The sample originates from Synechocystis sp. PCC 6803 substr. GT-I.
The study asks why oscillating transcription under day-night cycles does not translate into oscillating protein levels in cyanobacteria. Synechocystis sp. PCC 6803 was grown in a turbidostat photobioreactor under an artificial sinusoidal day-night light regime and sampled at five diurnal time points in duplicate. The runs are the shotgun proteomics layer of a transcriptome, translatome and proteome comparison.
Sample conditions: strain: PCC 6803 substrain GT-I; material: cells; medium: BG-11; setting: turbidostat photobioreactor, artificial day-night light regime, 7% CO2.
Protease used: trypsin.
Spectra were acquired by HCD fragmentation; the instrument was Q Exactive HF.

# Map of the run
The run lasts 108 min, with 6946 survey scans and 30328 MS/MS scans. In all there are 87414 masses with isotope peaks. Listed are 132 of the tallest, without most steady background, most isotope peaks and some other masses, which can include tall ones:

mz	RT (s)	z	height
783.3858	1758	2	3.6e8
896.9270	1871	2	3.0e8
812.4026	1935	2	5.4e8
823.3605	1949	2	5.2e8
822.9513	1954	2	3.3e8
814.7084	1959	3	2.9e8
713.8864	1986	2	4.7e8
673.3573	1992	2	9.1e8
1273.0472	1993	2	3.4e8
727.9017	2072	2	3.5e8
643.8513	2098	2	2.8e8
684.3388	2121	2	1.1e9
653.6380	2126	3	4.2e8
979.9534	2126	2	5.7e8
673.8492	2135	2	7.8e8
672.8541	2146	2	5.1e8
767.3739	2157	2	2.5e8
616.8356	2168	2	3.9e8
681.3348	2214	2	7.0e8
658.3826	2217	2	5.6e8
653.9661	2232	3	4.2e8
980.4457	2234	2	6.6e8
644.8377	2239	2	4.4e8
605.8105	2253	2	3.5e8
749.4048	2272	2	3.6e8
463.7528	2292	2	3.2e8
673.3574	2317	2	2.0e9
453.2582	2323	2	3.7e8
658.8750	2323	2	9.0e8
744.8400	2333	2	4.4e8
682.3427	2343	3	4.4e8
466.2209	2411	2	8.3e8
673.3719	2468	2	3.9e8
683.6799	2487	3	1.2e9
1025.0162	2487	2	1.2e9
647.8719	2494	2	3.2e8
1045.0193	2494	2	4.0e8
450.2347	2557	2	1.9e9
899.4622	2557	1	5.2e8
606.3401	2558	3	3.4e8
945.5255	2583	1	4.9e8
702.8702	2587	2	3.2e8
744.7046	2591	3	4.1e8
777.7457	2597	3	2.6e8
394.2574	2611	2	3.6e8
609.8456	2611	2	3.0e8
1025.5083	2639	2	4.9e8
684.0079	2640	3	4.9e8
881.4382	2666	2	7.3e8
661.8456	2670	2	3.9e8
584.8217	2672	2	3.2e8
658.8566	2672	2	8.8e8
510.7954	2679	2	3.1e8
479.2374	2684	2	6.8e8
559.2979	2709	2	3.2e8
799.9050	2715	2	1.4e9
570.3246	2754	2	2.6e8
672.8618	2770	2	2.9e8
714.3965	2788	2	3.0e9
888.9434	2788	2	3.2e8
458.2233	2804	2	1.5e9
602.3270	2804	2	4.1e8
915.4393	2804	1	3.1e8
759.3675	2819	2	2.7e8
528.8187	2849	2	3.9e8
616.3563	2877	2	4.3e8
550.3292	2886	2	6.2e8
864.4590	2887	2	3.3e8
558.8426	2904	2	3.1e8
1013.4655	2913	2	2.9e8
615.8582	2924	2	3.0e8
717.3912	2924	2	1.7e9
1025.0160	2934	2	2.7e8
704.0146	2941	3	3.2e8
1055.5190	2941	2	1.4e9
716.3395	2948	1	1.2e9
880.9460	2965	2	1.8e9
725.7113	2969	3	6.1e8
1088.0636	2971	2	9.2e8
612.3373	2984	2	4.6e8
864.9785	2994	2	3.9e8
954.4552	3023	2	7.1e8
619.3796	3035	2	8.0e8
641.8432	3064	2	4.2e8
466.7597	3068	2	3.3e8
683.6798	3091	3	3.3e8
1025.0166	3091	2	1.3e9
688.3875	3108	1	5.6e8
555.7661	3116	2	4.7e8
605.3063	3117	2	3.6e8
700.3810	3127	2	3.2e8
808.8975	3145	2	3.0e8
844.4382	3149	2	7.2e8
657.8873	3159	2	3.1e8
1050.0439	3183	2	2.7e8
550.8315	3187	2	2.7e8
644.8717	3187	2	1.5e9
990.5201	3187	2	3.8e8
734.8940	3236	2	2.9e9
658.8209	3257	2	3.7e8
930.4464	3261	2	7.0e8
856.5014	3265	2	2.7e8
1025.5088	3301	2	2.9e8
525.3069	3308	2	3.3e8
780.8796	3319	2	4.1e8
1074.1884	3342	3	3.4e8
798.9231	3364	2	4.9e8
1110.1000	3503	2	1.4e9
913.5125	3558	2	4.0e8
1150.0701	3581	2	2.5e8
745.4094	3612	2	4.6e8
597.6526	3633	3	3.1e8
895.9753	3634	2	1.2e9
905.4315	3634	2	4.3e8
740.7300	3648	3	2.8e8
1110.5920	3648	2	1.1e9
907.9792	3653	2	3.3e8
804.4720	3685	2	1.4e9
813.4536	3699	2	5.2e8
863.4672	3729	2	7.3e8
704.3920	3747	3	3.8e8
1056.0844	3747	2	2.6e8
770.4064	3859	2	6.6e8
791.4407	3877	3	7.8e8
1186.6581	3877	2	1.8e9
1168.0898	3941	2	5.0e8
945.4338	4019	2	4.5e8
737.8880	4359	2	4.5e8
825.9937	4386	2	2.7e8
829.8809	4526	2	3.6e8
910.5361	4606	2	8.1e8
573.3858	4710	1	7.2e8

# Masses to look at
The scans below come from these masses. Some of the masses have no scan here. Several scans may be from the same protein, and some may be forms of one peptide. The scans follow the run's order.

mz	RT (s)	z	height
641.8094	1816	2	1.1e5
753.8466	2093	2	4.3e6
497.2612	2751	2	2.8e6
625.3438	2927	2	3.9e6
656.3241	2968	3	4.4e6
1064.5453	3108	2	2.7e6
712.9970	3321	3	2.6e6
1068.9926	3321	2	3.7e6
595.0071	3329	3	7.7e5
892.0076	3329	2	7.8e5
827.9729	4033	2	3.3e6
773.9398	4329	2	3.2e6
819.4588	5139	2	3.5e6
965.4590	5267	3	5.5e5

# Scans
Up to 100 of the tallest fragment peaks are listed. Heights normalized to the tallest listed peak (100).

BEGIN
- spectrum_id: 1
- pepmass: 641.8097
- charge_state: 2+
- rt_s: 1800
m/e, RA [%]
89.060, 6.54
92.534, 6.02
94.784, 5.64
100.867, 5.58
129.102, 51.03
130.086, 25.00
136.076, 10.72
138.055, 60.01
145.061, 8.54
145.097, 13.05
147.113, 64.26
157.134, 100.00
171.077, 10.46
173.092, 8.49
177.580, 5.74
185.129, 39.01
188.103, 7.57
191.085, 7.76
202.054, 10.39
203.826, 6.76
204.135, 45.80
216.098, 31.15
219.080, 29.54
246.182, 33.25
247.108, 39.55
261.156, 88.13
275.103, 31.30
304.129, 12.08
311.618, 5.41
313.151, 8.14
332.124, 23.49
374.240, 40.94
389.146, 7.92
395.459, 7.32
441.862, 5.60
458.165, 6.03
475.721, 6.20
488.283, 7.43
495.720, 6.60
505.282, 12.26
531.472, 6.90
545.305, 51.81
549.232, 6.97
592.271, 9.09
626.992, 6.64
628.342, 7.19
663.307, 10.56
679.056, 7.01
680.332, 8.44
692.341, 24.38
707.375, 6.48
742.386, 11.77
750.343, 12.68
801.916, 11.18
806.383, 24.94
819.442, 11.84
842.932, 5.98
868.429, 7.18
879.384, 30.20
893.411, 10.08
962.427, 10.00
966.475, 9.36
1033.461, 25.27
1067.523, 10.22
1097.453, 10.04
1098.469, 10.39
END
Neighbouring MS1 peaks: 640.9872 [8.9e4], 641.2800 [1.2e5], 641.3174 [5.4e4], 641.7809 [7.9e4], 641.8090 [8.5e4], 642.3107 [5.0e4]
Fragment matches:
m/z 129.102: y1-H2O
m/z 130.086: y1-NH3
m/z 147.113: y1
m/z 188.103: a2
m/z 216.098: b2
m/z 374.240: y3
m/z 505.282: y4
m/z 819.442: y7
m/z 966.475: y8
m/z 1067.523: y9
Peptide matches: {"NTTM[+15.9949]QSVMNLK": "98%"}
From: Uncharacterized protein sll1178 (sll1178, P74178)

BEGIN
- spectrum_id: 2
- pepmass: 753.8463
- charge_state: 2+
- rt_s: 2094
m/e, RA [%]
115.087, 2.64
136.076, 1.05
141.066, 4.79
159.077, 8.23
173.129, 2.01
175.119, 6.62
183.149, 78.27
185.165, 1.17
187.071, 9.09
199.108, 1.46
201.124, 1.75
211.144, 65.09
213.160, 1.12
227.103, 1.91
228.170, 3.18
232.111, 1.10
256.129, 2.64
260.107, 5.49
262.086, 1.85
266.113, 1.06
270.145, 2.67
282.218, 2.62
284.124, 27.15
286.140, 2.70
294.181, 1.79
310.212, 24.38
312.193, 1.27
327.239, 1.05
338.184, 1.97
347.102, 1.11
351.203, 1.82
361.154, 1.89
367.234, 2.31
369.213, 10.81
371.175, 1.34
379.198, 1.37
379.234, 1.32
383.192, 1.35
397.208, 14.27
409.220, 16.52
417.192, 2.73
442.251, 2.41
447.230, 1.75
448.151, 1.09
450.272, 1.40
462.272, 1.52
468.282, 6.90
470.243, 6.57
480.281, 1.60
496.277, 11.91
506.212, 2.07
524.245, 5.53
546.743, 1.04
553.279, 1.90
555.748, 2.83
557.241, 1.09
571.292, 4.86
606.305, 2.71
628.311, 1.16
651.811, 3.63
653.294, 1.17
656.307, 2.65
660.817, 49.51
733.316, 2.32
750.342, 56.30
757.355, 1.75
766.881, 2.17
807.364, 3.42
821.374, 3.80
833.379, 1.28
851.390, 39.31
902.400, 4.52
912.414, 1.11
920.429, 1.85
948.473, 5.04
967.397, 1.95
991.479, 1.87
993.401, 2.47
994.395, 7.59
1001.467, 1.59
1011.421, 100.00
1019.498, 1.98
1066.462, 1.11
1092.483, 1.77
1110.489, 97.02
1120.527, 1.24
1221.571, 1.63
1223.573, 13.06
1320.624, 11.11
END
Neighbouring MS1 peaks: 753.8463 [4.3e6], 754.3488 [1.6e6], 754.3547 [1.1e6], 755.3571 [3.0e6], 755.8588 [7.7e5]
Fragment matches:
m/z 136.076: Imm-Y
m/z 159.077: a2
m/z 175.119: y1
m/z 183.149: internal-PI-CO
m/z 185.165: internal-IV-CO
m/z 187.071: b2
m/z 199.108: internal-TP
m/z 211.144: internal-PI
m/z 213.160: internal-IV
m/z 227.103: internal-EP
m/z 232.111: internal-VC[+57.0215]-CO
m/z 256.129: a3
m/z 260.107: internal-VC[+57.0215]
m/z 262.086: internal-C[+57.0215]T
m/z 266.113: b3-H2O
m/z 284.124: b3
m/z 310.212: internal-PIV
m/z 338.184: y2
m/z 361.154: internal-VC[+57.0215]T
m/z 369.213: a4
m/z 379.198: b4-H2O
m/z 397.208: b4
m/z 409.220: y3
m/z 417.192: y7-H2O²⁺
m/z 468.282: a5
m/z 470.243: internal-PIVC[+57.0215]
m/z 496.277: b5
m/z 506.212: y8²⁺
m/z 524.245: y4
m/z 546.743: y9-H2O²⁺
m/z 555.748: y9²⁺
m/z 571.292: internal-PIVC[+57.0215]T
m/z 628.311: a6
m/z 651.811: y11-H2O²⁺
m/z 653.294: y5
m/z 656.307: b6
m/z 660.817: y11²⁺
m/z 733.316: y6-NH3
m/z 750.342: y6
m/z 757.355: b7
m/z 833.379: y7-H2O
m/z 851.390: y7
m/z 993.401: y8-H2O
m/z 994.395: y8-NH3
m/z 1011.421: y8
m/z 1092.483: y9-H2O
m/z 1110.489: y9
m/z 1223.573: y10
m/z 1320.624: y11
Peptide matches: {"GEPIVC[+57.0215]TPEDAYR": "99%"}
From: Uncharacterized protein sll1178 (sll1178, P74178)

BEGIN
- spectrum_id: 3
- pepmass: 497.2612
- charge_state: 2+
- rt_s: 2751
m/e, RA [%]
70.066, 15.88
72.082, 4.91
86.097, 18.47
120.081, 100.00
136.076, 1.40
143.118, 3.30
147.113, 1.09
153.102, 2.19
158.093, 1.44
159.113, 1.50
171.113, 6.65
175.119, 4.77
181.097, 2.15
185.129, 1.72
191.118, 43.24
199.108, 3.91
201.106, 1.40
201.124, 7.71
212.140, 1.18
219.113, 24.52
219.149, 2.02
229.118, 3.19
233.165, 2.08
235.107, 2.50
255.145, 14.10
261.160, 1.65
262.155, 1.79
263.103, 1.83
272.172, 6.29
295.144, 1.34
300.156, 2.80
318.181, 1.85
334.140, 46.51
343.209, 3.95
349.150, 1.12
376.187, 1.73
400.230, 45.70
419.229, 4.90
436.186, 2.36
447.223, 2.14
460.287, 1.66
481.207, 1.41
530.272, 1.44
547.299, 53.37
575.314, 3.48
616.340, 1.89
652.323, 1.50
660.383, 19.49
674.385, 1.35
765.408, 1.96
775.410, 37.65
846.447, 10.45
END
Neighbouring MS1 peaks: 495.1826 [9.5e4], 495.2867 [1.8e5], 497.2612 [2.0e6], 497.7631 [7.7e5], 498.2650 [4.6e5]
Fragment matches:
m/z 70.066: Imm-P
m/z 86.097: Imm-L/I
m/z 120.081: Imm-F
m/z 158.093: y1-NH3
m/z 175.119: y1
m/z 191.118: a2
m/z 201.124: internal-DL-CO
m/z 219.113: b2
m/z 229.118: internal-DL
m/z 233.165: internal-LF-CO
m/z 255.145: y2-NH3
m/z 261.160: internal-LF
m/z 272.172: y2
m/z 300.156: internal-ADL
m/z 318.181: internal-LFG
m/z 334.140: b3
m/z 343.209: y3
m/z 376.187: internal-DLF
m/z 400.230: y4
m/z 419.229: a4
m/z 447.223: b4
m/z 530.272: y5-NH3
m/z 547.299: y5
m/z 660.383: y6
m/z 775.410: y7
m/z 846.447: y8
Peptide matches: {"FADLFGAPR": "99%"}
From: Uncharacterized protein sll1178 (sll1178, P74178)

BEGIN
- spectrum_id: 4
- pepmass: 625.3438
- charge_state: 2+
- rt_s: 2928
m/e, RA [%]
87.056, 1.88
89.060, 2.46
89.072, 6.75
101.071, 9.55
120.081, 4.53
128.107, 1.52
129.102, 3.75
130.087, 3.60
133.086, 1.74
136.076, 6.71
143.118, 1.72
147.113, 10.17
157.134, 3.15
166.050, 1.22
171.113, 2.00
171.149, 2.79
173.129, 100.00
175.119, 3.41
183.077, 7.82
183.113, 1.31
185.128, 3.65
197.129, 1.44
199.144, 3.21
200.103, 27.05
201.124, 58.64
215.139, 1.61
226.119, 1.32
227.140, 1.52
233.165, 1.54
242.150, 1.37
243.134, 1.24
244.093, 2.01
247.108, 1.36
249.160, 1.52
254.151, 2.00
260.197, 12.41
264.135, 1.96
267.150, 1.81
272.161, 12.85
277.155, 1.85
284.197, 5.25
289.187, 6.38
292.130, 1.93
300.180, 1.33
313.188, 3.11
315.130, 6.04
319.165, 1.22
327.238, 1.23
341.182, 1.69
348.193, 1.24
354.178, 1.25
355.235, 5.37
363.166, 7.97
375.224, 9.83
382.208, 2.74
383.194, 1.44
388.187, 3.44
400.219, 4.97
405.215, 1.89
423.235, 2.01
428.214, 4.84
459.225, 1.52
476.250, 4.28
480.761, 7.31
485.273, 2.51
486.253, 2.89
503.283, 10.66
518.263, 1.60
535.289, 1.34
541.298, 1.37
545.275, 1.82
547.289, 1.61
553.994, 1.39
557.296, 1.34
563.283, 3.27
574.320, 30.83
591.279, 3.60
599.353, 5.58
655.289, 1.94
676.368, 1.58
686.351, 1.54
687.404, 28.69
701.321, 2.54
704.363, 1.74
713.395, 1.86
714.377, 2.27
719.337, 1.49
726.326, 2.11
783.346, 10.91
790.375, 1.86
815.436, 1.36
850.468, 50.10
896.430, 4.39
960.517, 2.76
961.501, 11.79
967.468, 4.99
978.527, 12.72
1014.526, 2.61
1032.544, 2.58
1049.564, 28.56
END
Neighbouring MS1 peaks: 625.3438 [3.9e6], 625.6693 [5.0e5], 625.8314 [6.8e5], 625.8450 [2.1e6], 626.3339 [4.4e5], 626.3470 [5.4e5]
Fragment matches:
m/z 101.071: Imm-Q
m/z 129.102: y1-H2O
m/z 130.087: y1-NH3
m/z 136.076: Imm-Y
m/z 147.113: y1
m/z 157.134: internal-LA-CO
m/z 173.129: a2
m/z 183.113: b2-H2O
m/z 185.128: internal-LA
m/z 200.103: internal-AQ
m/z 201.124: b2
m/z 244.093: internal-QD
m/z 249.160: internal-YL-CO
m/z 254.151: b3-H2O
m/z 260.197: y2
m/z 264.135: internal-QY-CO
m/z 272.161: b3
m/z 277.155: internal-YL
m/z 292.130: internal-QY
m/z 313.188: internal-LAQ
m/z 315.130: internal-AQD
m/z 348.193: internal-YLA
m/z 363.166: internal-AQY
m/z 375.224: y3
m/z 382.208: b4-H2O
m/z 383.194: b4-NH3
m/z 400.219: b4
m/z 405.215: internal-QYL
m/z 428.214: internal-LAQD
m/z 476.250: internal-LAQY
m/z 480.761: y8-H2O²⁺
m/z 485.273: y4-H2O
m/z 486.253: y4-NH3
m/z 503.283: y4
m/z 535.289: a5
m/z 545.275: b5-H2O
m/z 557.296: y5-NH3
m/z 563.283: b5
m/z 574.320: y5
m/z 676.368: b6
m/z 687.404: y6
m/z 850.468: y7
m/z 960.517: y8-H2O
m/z 961.501: y8-NH3
m/z 978.527: y8
m/z 1032.544: y9-NH3
m/z 1049.564: y9
Peptide matches: {"SLAQYLAQDLK": "99%"}
From: Sll1135 protein (sll1135, P73476)
Probably mixed in: GIIAIGAYAMDR/2 at m/z 625.83, with b2 171.113, y1 175.119, b3 284.197, b4 355.235, y5 655.289, y6 726.326, y7 783.346, y8 896.430, y9 967.468

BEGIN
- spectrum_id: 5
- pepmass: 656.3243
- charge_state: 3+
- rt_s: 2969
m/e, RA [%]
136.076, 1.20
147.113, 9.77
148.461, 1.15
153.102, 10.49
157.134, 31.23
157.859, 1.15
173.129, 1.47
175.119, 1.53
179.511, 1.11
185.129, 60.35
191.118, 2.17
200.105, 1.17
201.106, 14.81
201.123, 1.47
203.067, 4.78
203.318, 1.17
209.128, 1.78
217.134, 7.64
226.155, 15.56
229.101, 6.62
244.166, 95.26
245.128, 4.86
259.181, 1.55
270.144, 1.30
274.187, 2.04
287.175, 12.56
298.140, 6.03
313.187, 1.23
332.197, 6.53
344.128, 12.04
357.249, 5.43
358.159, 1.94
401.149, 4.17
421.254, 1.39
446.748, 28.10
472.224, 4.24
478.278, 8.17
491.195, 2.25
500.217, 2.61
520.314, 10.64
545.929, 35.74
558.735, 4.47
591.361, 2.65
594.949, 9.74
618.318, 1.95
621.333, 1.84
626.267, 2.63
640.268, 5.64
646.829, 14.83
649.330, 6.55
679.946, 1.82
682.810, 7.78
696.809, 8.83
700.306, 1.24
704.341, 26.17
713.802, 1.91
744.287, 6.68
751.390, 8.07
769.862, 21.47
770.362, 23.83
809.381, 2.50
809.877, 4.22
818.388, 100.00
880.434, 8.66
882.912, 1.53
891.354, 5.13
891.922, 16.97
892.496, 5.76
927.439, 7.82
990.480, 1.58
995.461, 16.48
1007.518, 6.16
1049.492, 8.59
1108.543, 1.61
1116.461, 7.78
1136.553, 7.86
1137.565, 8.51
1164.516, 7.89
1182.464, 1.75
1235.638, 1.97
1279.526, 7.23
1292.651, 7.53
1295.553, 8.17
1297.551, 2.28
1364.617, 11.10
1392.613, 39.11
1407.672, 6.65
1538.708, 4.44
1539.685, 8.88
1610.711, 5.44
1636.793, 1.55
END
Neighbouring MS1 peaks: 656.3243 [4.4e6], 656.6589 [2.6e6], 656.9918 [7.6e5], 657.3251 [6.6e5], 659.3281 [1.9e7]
Fragment matches:
m/z 136.076: Imm-Y
m/z 147.113: y1
m/z 157.134: a2
m/z 185.129: b2
m/z 201.106: internal-PM-CO
m/z 217.134: internal-FP-CO
m/z 226.155: y2-H2O
m/z 229.101: internal-PM
m/z 244.166: y2
m/z 245.128: internal-FP
m/z 332.197: b3
m/z 344.128: internal-PMD
m/z 357.249: y3
m/z 401.149: internal-PMDG
m/z 446.748: y7²⁺
m/z 491.195: internal-FPMD
m/z 500.217: internal-PMDGV
m/z 520.314: y4
m/z 545.929: y14³⁺
m/z 594.949: y15³⁺
m/z 618.318: y10²⁺
m/z 646.829: y11²⁺
m/z 704.341: y12²⁺
m/z 769.862: y13²⁺
m/z 770.362: y13²⁺ isotope
m/z 809.381: y14-H2O²⁺
m/z 809.877: y14-NH3²⁺
m/z 818.388: y14²⁺
m/z 882.912: y15-H2O²⁺
m/z 891.922: y15²⁺
m/z 892.496: y7
m/z 927.439: y16²⁺
m/z 990.480: y8-NH3
m/z 1007.518: y8
m/z 1136.553: y9
m/z 1137.565: y9 isotope
m/z 1235.638: y10
m/z 1292.651: y11
m/z 1407.672: y12
m/z 1538.708: y13
m/z 1610.711: b14
Peptide matches: {"IAFPMDGVEDTRDYLPK": "99%"}
From: histidine kinase (slr0322, Q55527)

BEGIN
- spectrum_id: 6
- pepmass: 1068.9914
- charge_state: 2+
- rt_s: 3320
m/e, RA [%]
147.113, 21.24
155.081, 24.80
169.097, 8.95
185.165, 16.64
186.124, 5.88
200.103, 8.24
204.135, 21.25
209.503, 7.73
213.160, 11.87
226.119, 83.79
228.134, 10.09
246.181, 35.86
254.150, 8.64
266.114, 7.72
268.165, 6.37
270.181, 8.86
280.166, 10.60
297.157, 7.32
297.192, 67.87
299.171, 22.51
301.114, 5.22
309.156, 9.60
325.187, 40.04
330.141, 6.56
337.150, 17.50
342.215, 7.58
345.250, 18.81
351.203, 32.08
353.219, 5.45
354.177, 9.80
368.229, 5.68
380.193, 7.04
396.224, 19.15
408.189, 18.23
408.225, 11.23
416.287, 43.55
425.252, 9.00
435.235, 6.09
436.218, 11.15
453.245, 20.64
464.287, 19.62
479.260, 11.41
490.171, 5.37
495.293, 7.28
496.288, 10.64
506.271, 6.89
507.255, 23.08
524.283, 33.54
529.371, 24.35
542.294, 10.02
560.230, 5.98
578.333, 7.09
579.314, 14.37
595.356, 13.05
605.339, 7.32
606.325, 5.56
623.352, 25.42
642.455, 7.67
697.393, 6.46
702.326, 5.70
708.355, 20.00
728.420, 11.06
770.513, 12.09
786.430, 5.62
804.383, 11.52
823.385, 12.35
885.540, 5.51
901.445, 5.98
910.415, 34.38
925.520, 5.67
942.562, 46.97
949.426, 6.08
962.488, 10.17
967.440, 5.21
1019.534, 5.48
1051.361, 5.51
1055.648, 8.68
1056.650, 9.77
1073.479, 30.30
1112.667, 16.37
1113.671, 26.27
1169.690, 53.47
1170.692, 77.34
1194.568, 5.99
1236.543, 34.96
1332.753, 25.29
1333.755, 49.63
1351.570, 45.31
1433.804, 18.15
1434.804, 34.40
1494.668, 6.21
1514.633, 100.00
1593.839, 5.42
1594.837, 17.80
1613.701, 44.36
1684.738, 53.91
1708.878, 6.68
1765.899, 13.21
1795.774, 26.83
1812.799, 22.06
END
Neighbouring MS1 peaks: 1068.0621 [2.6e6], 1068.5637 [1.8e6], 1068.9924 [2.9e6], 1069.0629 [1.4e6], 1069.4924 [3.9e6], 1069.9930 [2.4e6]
Fragment matches:
m/z 147.113: y1
m/z 155.081: b2
m/z 169.097: internal-PA
m/z 186.124: y2-H2O
m/z 200.103: internal-QA
m/z 204.135: y2
m/z 226.119: b3
m/z 228.134: internal-VQ
m/z 268.165: internal-PAV
m/z 297.192: a4
m/z 299.171: internal-AVQ
m/z 325.187: b4
m/z 351.203: y3
m/z 396.224: internal-PAVQ
m/z 425.252: a5
m/z 435.235: b5-H2O
m/z 436.218: b5-NH3
m/z 453.245: b5
m/z 464.287: y4
m/z 496.288: a6
m/z 506.271: b6-H2O
m/z 507.255: b6-NH3
m/z 524.283: b6
m/z 579.314: y5
m/z 595.356: a7
m/z 605.339: b7-H2O
m/z 606.325: b7-NH3
m/z 623.352: b7
m/z 708.355: y6
m/z 823.385: y7
m/z 901.445: b9
m/z 910.415: y8
m/z 1073.479: y9
m/z 1236.543: y10
m/z 1351.570: y11
m/z 1514.633: y12
m/z 1613.701: y13
m/z 1684.738: y14
m/z 1795.774: y15-NH3
m/z 1812.799: y15
Peptide matches: {"GPAVQAVYDYYSDEDLFGK": "99%"}
From: Uncharacterized protein sll1178 (sll1178, P74178)
Probably mixed in: VLGTGNC[+57.0215]TYGGIGDQIIAVVK/2 at m/z 1068.06, with b2 213.160, y2 246.181, b3 270.181, y3 345.250, y4 416.287, y5 529.371, b6 542.294, y6 642.455, b7 702.326, y7 770.513, y8 885.540, y9 942.562, y10 1055.648, y11 1112.667, y12 1169.690, y13 1332.753, y14 1433.804, y15 1593.839

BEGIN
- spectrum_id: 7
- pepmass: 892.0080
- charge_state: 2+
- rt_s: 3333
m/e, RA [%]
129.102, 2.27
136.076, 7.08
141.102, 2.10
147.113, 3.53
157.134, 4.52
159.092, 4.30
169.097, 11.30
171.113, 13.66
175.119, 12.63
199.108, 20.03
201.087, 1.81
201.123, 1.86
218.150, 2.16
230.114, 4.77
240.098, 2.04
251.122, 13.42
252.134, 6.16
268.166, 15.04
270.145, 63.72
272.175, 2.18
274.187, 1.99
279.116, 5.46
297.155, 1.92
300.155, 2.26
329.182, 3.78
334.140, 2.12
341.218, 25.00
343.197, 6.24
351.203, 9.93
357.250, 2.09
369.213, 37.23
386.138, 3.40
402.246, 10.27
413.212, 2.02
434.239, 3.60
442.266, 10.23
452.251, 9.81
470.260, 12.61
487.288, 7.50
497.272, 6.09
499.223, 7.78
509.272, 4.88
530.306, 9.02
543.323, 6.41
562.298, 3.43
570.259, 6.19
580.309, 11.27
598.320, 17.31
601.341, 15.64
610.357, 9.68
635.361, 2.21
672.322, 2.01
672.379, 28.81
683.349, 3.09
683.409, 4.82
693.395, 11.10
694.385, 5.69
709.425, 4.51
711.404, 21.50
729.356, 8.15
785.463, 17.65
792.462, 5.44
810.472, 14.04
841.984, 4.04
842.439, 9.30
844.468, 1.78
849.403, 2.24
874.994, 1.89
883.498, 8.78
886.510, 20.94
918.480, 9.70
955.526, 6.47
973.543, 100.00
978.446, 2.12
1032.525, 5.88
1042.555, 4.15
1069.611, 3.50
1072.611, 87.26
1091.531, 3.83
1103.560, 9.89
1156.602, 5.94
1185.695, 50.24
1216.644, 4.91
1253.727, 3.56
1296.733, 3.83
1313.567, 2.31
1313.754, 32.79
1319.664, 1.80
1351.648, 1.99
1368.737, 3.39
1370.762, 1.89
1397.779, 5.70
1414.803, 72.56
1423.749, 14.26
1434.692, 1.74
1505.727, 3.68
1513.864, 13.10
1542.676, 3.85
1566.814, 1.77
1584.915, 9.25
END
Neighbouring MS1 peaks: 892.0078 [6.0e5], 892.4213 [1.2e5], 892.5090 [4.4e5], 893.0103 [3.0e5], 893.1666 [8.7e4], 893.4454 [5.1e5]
Fragment matches:
m/z 141.102: internal-PA-CO
m/z 169.097: internal-PA
m/z 171.113: a2
m/z 175.119: y1
m/z 199.108: b2
m/z 201.123: internal-VT
m/z 230.114: internal-TQ
m/z 252.134: b3-H2O
m/z 268.166: internal-PAV
m/z 270.145: b3
m/z 274.187: y2
m/z 329.182: internal-VTQ
m/z 341.218: a4
m/z 343.197: internal-TQL
m/z 351.203: b4-H2O
m/z 369.213: b4
m/z 402.246: y4
m/z 442.266: a5
m/z 452.251: b5-H2O
m/z 470.260: b5
m/z 497.272: internal-PAVTQ
m/z 530.306: y5
m/z 580.309: b6-H2O
m/z 598.320: b6
m/z 601.341: y6
m/z 610.357: internal-PAVTQL
m/z 672.379: y7
m/z 683.409: a7
m/z 693.395: b7-H2O
m/z 711.404: b7
m/z 785.463: y8
m/z 792.462: b8-H2O
m/z 810.472: b8
m/z 883.498: p-NH3²⁺
m/z 886.510: y9
m/z 955.526: y10-H2O
m/z 973.543: y10
m/z 1072.611: y11
m/z 1185.695: y12
m/z 1296.733: y13-NH3
m/z 1313.754: y13
m/z 1397.779: y14-NH3
m/z 1414.803: y14
m/z 1513.864: y15
m/z 1584.915: y16
Peptide matches: {"TPAVTQLVSTIAAQGAVR": "99%"}
From: Bifunctional pantoate ligase/cytidylate kinase (panC/cmk, Q55074)
Probably mixed in: MFADYNSILGYYQAK/2 at m/z 892.42, with y1 147.113, y2 218.150, b2 279.116, y4 509.272, y6 729.356, y7 842.439, y9 1042.555, y10 1156.602, y11 1319.664, y12 1434.692, y13 1505.727

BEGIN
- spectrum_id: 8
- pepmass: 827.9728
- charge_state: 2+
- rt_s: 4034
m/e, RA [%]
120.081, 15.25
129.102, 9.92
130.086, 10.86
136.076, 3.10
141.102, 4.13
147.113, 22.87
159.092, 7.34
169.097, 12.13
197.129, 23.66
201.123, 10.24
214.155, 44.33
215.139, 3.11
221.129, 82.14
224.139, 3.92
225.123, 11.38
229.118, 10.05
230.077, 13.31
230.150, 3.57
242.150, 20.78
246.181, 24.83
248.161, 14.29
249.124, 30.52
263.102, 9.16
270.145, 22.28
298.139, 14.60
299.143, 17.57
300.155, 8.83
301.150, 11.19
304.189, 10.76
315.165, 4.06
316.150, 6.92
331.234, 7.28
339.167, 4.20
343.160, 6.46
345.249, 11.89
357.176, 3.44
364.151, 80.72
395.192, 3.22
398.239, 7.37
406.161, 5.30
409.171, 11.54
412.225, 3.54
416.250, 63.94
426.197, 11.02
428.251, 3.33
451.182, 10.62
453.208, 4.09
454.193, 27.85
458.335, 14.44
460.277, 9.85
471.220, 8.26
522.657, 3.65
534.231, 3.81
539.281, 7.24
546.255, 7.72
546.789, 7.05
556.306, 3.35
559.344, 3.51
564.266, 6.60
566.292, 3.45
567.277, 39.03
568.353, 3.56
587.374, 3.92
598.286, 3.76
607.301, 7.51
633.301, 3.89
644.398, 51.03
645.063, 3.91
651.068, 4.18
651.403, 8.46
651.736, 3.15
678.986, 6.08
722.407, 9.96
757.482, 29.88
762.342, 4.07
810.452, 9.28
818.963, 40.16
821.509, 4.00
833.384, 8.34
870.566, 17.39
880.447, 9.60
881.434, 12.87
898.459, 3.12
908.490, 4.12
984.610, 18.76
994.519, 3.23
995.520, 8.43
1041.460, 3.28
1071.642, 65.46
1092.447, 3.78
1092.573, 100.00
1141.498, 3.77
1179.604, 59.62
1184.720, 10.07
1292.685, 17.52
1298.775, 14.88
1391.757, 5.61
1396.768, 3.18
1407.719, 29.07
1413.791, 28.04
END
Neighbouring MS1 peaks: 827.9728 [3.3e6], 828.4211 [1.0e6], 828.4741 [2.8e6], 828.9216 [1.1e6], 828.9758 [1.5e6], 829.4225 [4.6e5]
Fragment matches:
m/z 129.102: y1-H2O
m/z 130.086: y1-NH3
m/z 147.113: y1
m/z 201.123: internal-LS
m/z 214.155: a2
m/z 224.139: b2-H2O
m/z 225.123: b2-NH3
m/z 229.118: internal-LD
m/z 230.077: internal-DN
m/z 242.150: b2
m/z 246.181: y2
m/z 300.155: internal-IGE
m/z 315.165: internal-NLS
m/z 339.167: b3-H2O
m/z 343.160: internal-LDN
m/z 345.249: y3
m/z 357.176: b3
m/z 398.239: internal-NLIG
m/z 428.251: internal-LSNL
m/z 453.208: b4-H2O
m/z 454.193: b4-NH3
m/z 458.335: y4
m/z 471.220: b4
m/z 566.292: b5-H2O
m/z 567.277: b5-NH3
m/z 587.374: y5
m/z 644.398: y6
m/z 757.482: y7
m/z 818.963: p-H2O²⁺
m/z 870.566: y8
m/z 880.447: b8-H2O
m/z 881.434: b8-NH3
m/z 898.459: b8
m/z 984.610: y9
m/z 994.519: b9-NH3
m/z 1071.642: y10
m/z 1179.604: b11-H2O
m/z 1184.720: y11
m/z 1292.685: b12-H2O
m/z 1298.775: y12
m/z 1391.757: b13-H2O
m/z 1396.768: y13-NH3
m/z 1413.791: y13
Peptide matches: {"QLDNLSNLIGELVVK": "99%"}
From: histidine kinase (slr0322, Q55527)

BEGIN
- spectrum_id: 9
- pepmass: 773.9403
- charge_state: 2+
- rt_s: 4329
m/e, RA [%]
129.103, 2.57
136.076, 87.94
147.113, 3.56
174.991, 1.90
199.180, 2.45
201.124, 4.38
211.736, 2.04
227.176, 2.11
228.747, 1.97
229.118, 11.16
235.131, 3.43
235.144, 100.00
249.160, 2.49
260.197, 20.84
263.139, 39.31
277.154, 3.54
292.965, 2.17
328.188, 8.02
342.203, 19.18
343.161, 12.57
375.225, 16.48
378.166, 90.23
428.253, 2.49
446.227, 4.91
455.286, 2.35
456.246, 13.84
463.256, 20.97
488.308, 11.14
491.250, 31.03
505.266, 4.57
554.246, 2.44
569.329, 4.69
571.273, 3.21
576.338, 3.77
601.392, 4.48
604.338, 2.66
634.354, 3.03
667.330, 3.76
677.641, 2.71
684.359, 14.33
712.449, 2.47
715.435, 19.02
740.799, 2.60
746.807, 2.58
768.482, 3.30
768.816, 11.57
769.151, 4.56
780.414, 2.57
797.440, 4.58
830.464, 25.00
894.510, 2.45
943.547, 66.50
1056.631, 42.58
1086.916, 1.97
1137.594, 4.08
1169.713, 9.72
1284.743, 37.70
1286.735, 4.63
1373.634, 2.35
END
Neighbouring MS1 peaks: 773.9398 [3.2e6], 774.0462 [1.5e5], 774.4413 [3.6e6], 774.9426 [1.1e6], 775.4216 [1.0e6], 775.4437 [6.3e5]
Fragment matches:
m/z 129.103: y1-H2O
m/z 136.076: Imm-Y
m/z 147.113: y1
m/z 199.180: internal-LI-CO
m/z 201.124: internal-DL-CO
m/z 227.176: internal-LI
m/z 229.118: internal-DL
m/z 235.144: a2
m/z 260.197: y2
m/z 263.139: b2
m/z 328.188: internal-VDL
m/z 342.203: internal-DLI
m/z 343.161: internal-LDN
m/z 375.225: y3
m/z 378.166: b3
m/z 455.286: internal-DLIL
m/z 456.246: internal-ILDN
m/z 463.256: a4
m/z 488.308: y4
m/z 491.250: b4
m/z 576.338: a5
m/z 601.392: y5
m/z 604.338: b5
m/z 715.435: y6
m/z 830.464: y7
m/z 943.547: y8
m/z 1056.631: y9
m/z 1169.713: y10
m/z 1284.743: y11
Peptide matches: {"YVDLILDNLLDLK": "99%"}
From: Uncharacterized protein sll1178 (sll1178, P74178)

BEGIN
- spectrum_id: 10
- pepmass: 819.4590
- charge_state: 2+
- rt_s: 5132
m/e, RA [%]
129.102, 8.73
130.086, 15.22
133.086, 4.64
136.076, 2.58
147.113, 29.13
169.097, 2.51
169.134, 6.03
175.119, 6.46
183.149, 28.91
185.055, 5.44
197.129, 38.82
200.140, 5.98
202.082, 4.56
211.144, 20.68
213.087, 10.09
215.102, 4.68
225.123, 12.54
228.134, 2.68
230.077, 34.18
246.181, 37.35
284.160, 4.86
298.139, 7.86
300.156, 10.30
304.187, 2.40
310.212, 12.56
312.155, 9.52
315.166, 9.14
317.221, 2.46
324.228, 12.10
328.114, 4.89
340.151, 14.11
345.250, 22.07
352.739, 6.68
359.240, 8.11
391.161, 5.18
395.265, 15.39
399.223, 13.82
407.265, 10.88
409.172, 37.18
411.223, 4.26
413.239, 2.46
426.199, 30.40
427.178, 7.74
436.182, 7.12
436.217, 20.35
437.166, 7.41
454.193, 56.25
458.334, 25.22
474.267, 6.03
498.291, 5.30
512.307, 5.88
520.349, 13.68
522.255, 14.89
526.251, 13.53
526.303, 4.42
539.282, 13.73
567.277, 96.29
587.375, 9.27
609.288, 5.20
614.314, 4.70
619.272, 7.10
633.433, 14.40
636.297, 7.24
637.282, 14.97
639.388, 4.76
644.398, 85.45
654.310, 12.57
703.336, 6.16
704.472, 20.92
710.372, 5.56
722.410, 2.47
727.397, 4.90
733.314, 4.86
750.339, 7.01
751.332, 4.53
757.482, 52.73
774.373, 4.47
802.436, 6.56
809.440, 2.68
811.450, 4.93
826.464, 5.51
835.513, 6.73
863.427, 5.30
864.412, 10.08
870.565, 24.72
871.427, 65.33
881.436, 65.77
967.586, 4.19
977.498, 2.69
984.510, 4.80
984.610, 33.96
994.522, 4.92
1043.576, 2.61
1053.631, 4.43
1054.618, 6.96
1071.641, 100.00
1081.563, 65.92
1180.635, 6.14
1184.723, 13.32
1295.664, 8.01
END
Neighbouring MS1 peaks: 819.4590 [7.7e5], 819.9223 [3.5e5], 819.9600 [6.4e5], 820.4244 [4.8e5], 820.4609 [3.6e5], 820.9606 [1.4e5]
Against scan 8, this peptide measures about 17.03 Da lighter. Shared peaks include that scan's y4, y5, y6, y7, y8, y9, y10 and y11. Shifted by that mass: scan 8's b2 to 225.123, b3 to 340.151, b4 to 454.193, b8 to 881.436.
Fragment matches:
m/z 129.102: y1-H2O
m/z 130.086: y1-NH3
m/z 147.113: y1
m/z 197.129: a2
m/z 200.140: internal-NL-CO
m/z 202.082: internal-SN
m/z 225.123: b2
m/z 228.134: internal-NL
m/z 230.077: internal-DN
m/z 246.181: y2
m/z 300.156: internal-IGE
m/z 312.155: a3
m/z 315.166: internal-NLS
m/z 340.151: b3
m/z 345.250: y3
m/z 399.223: internal-GELV
m/z 413.239: internal-LIGE
m/z 426.199: a4
m/z 436.182: b4-H2O
m/z 437.166: b4-NH3
m/z 454.193: b4
m/z 458.334: y4
m/z 539.282: a5
m/z 567.277: b5
m/z 587.375: y5
m/z 636.297: b6-H2O
m/z 637.282: b6-NH3
m/z 644.398: y6
m/z 654.310: b6
m/z 750.339: b7-H2O
m/z 751.332: b7-NH3
m/z 757.482: y7
m/z 863.427: b8-H2O
m/z 864.412: b8-NH3
m/z 870.565: y8
m/z 881.436: b8
m/z 967.586: y9-NH3
m/z 977.498: b9-NH3
m/z 984.610: y9
m/z 994.522: b9
m/z 1053.631: y10-H2O
m/z 1054.618: y10-NH3
m/z 1071.641: y10
m/z 1184.723: y11
Peptide matches: {"[-17.0265]-QLDNLSNLIGELVVK": "99%"}
From: histidine kinase (slr0322, Q55527)

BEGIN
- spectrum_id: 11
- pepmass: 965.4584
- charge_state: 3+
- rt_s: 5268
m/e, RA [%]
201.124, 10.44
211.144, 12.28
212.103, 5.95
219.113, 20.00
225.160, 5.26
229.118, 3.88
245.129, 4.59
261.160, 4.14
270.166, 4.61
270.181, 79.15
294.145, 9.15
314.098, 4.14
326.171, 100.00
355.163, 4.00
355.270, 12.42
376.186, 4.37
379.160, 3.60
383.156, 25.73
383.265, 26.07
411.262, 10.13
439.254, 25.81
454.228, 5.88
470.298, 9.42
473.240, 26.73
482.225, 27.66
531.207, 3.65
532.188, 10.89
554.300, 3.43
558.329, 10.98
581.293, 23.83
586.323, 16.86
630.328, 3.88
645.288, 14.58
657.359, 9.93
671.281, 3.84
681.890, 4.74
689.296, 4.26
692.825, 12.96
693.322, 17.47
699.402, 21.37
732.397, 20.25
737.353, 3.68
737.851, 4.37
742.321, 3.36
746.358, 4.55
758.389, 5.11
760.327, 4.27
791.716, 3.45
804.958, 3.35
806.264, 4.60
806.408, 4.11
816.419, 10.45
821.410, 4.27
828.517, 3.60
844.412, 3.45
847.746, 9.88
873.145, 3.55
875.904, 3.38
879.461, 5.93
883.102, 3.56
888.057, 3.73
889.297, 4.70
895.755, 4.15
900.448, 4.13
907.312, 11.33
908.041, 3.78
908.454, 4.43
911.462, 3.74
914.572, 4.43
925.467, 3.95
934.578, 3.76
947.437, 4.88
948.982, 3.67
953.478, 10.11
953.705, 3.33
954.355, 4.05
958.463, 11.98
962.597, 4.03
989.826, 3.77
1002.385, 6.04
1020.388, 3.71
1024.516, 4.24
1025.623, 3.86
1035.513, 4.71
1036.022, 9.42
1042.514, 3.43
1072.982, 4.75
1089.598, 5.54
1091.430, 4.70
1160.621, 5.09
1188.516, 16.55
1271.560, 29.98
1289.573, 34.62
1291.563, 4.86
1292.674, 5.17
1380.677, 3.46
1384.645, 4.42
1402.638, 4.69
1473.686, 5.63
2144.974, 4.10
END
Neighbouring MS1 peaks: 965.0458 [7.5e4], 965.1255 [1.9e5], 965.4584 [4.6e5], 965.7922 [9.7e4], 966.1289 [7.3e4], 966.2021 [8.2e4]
Fragment matches:
m/z 270.181: b3
m/z 294.145: y3
m/z 326.171: internal-PLD
m/z 355.270: a4
m/z 376.186: internal-DLF
m/z 379.160: internal-GTYG
m/z 383.265: b4
m/z 439.254: internal-PLDL
m/z 470.298: b5
m/z 473.240: internal-FPLD
m/z 586.323: internal-PLDLF
m/z 630.328: b6
m/z 657.359: internal-PLDLFA
m/z 732.397: y7
m/z 758.389: b7
m/z 879.461: y8
m/z 958.463: b9
m/z 1024.516: y9-H2O
m/z 1042.514: y9
m/z 1188.516: b11
m/z 1271.560: b12-H2O
m/z 1289.573: b12
m/z 1384.645: b13-H2O
m/z 1402.638: b13
m/z 1473.686: b14
m/z 2144.974: b20-NH3
Peptide matches: {"GVLISC[+57.0215]QAEDDTLAGTYGYFPLDLFAG picked at isotope +1": "99%"}
From: Slr1362 protein (slr1362, P73535)

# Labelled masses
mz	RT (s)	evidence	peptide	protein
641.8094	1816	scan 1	NTTM[+15.9949]QSVMNLK	sll1178
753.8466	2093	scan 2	GEPIVC[+57.0215]TPEDAYR	sll1178
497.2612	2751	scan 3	FADLFGAPR	sll1178
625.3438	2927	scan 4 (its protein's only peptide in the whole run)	SLAQYLAQDLK	Sll1135 protein (P73476) (rests on one peptide)
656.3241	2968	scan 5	IAFPMDGVEDTRDYLPK	histidine kinase (Q55527)
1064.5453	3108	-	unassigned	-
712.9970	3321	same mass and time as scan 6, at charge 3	GPAVQAVYDYYSDEDLFGK	sll1178
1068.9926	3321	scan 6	GPAVQAVYDYYSDEDLFGK	sll1178
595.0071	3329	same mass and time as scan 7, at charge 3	TPAVTQLVSTIAAQGAVR	panC/cmk
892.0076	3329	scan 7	TPAVTQLVSTIAAQGAVR	panC/cmk
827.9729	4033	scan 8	QLDNLSNLIGELVVK	histidine kinase (Q55527)
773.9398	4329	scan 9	YVDLILDNLLDLK	sll1178
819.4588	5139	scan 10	[-17.0265]-QLDNLSNLIGELVVK	histidine kinase (Q55527)
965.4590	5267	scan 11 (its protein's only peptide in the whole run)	GVLISC[+57.0215]QAEDDTLAGTYGYFPLDLFAG picked at isotope +1	Slr1362 protein (P73535) (rests on one peptide)

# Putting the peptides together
- Scans 1, 2, 3, 6 and 9: 5 peptides of Uncharacterized protein sll1178 (sll1178, P74178). These scans cover residues 219-231, 256-264, 387-405, 441-451 and 565-577 of its 615 residues.
- Scans 5, 8 and 10: 2 peptides of histidine kinase (slr0322, Q55527). These scans cover residues 283-297 and 640-656 of its 1095 residues.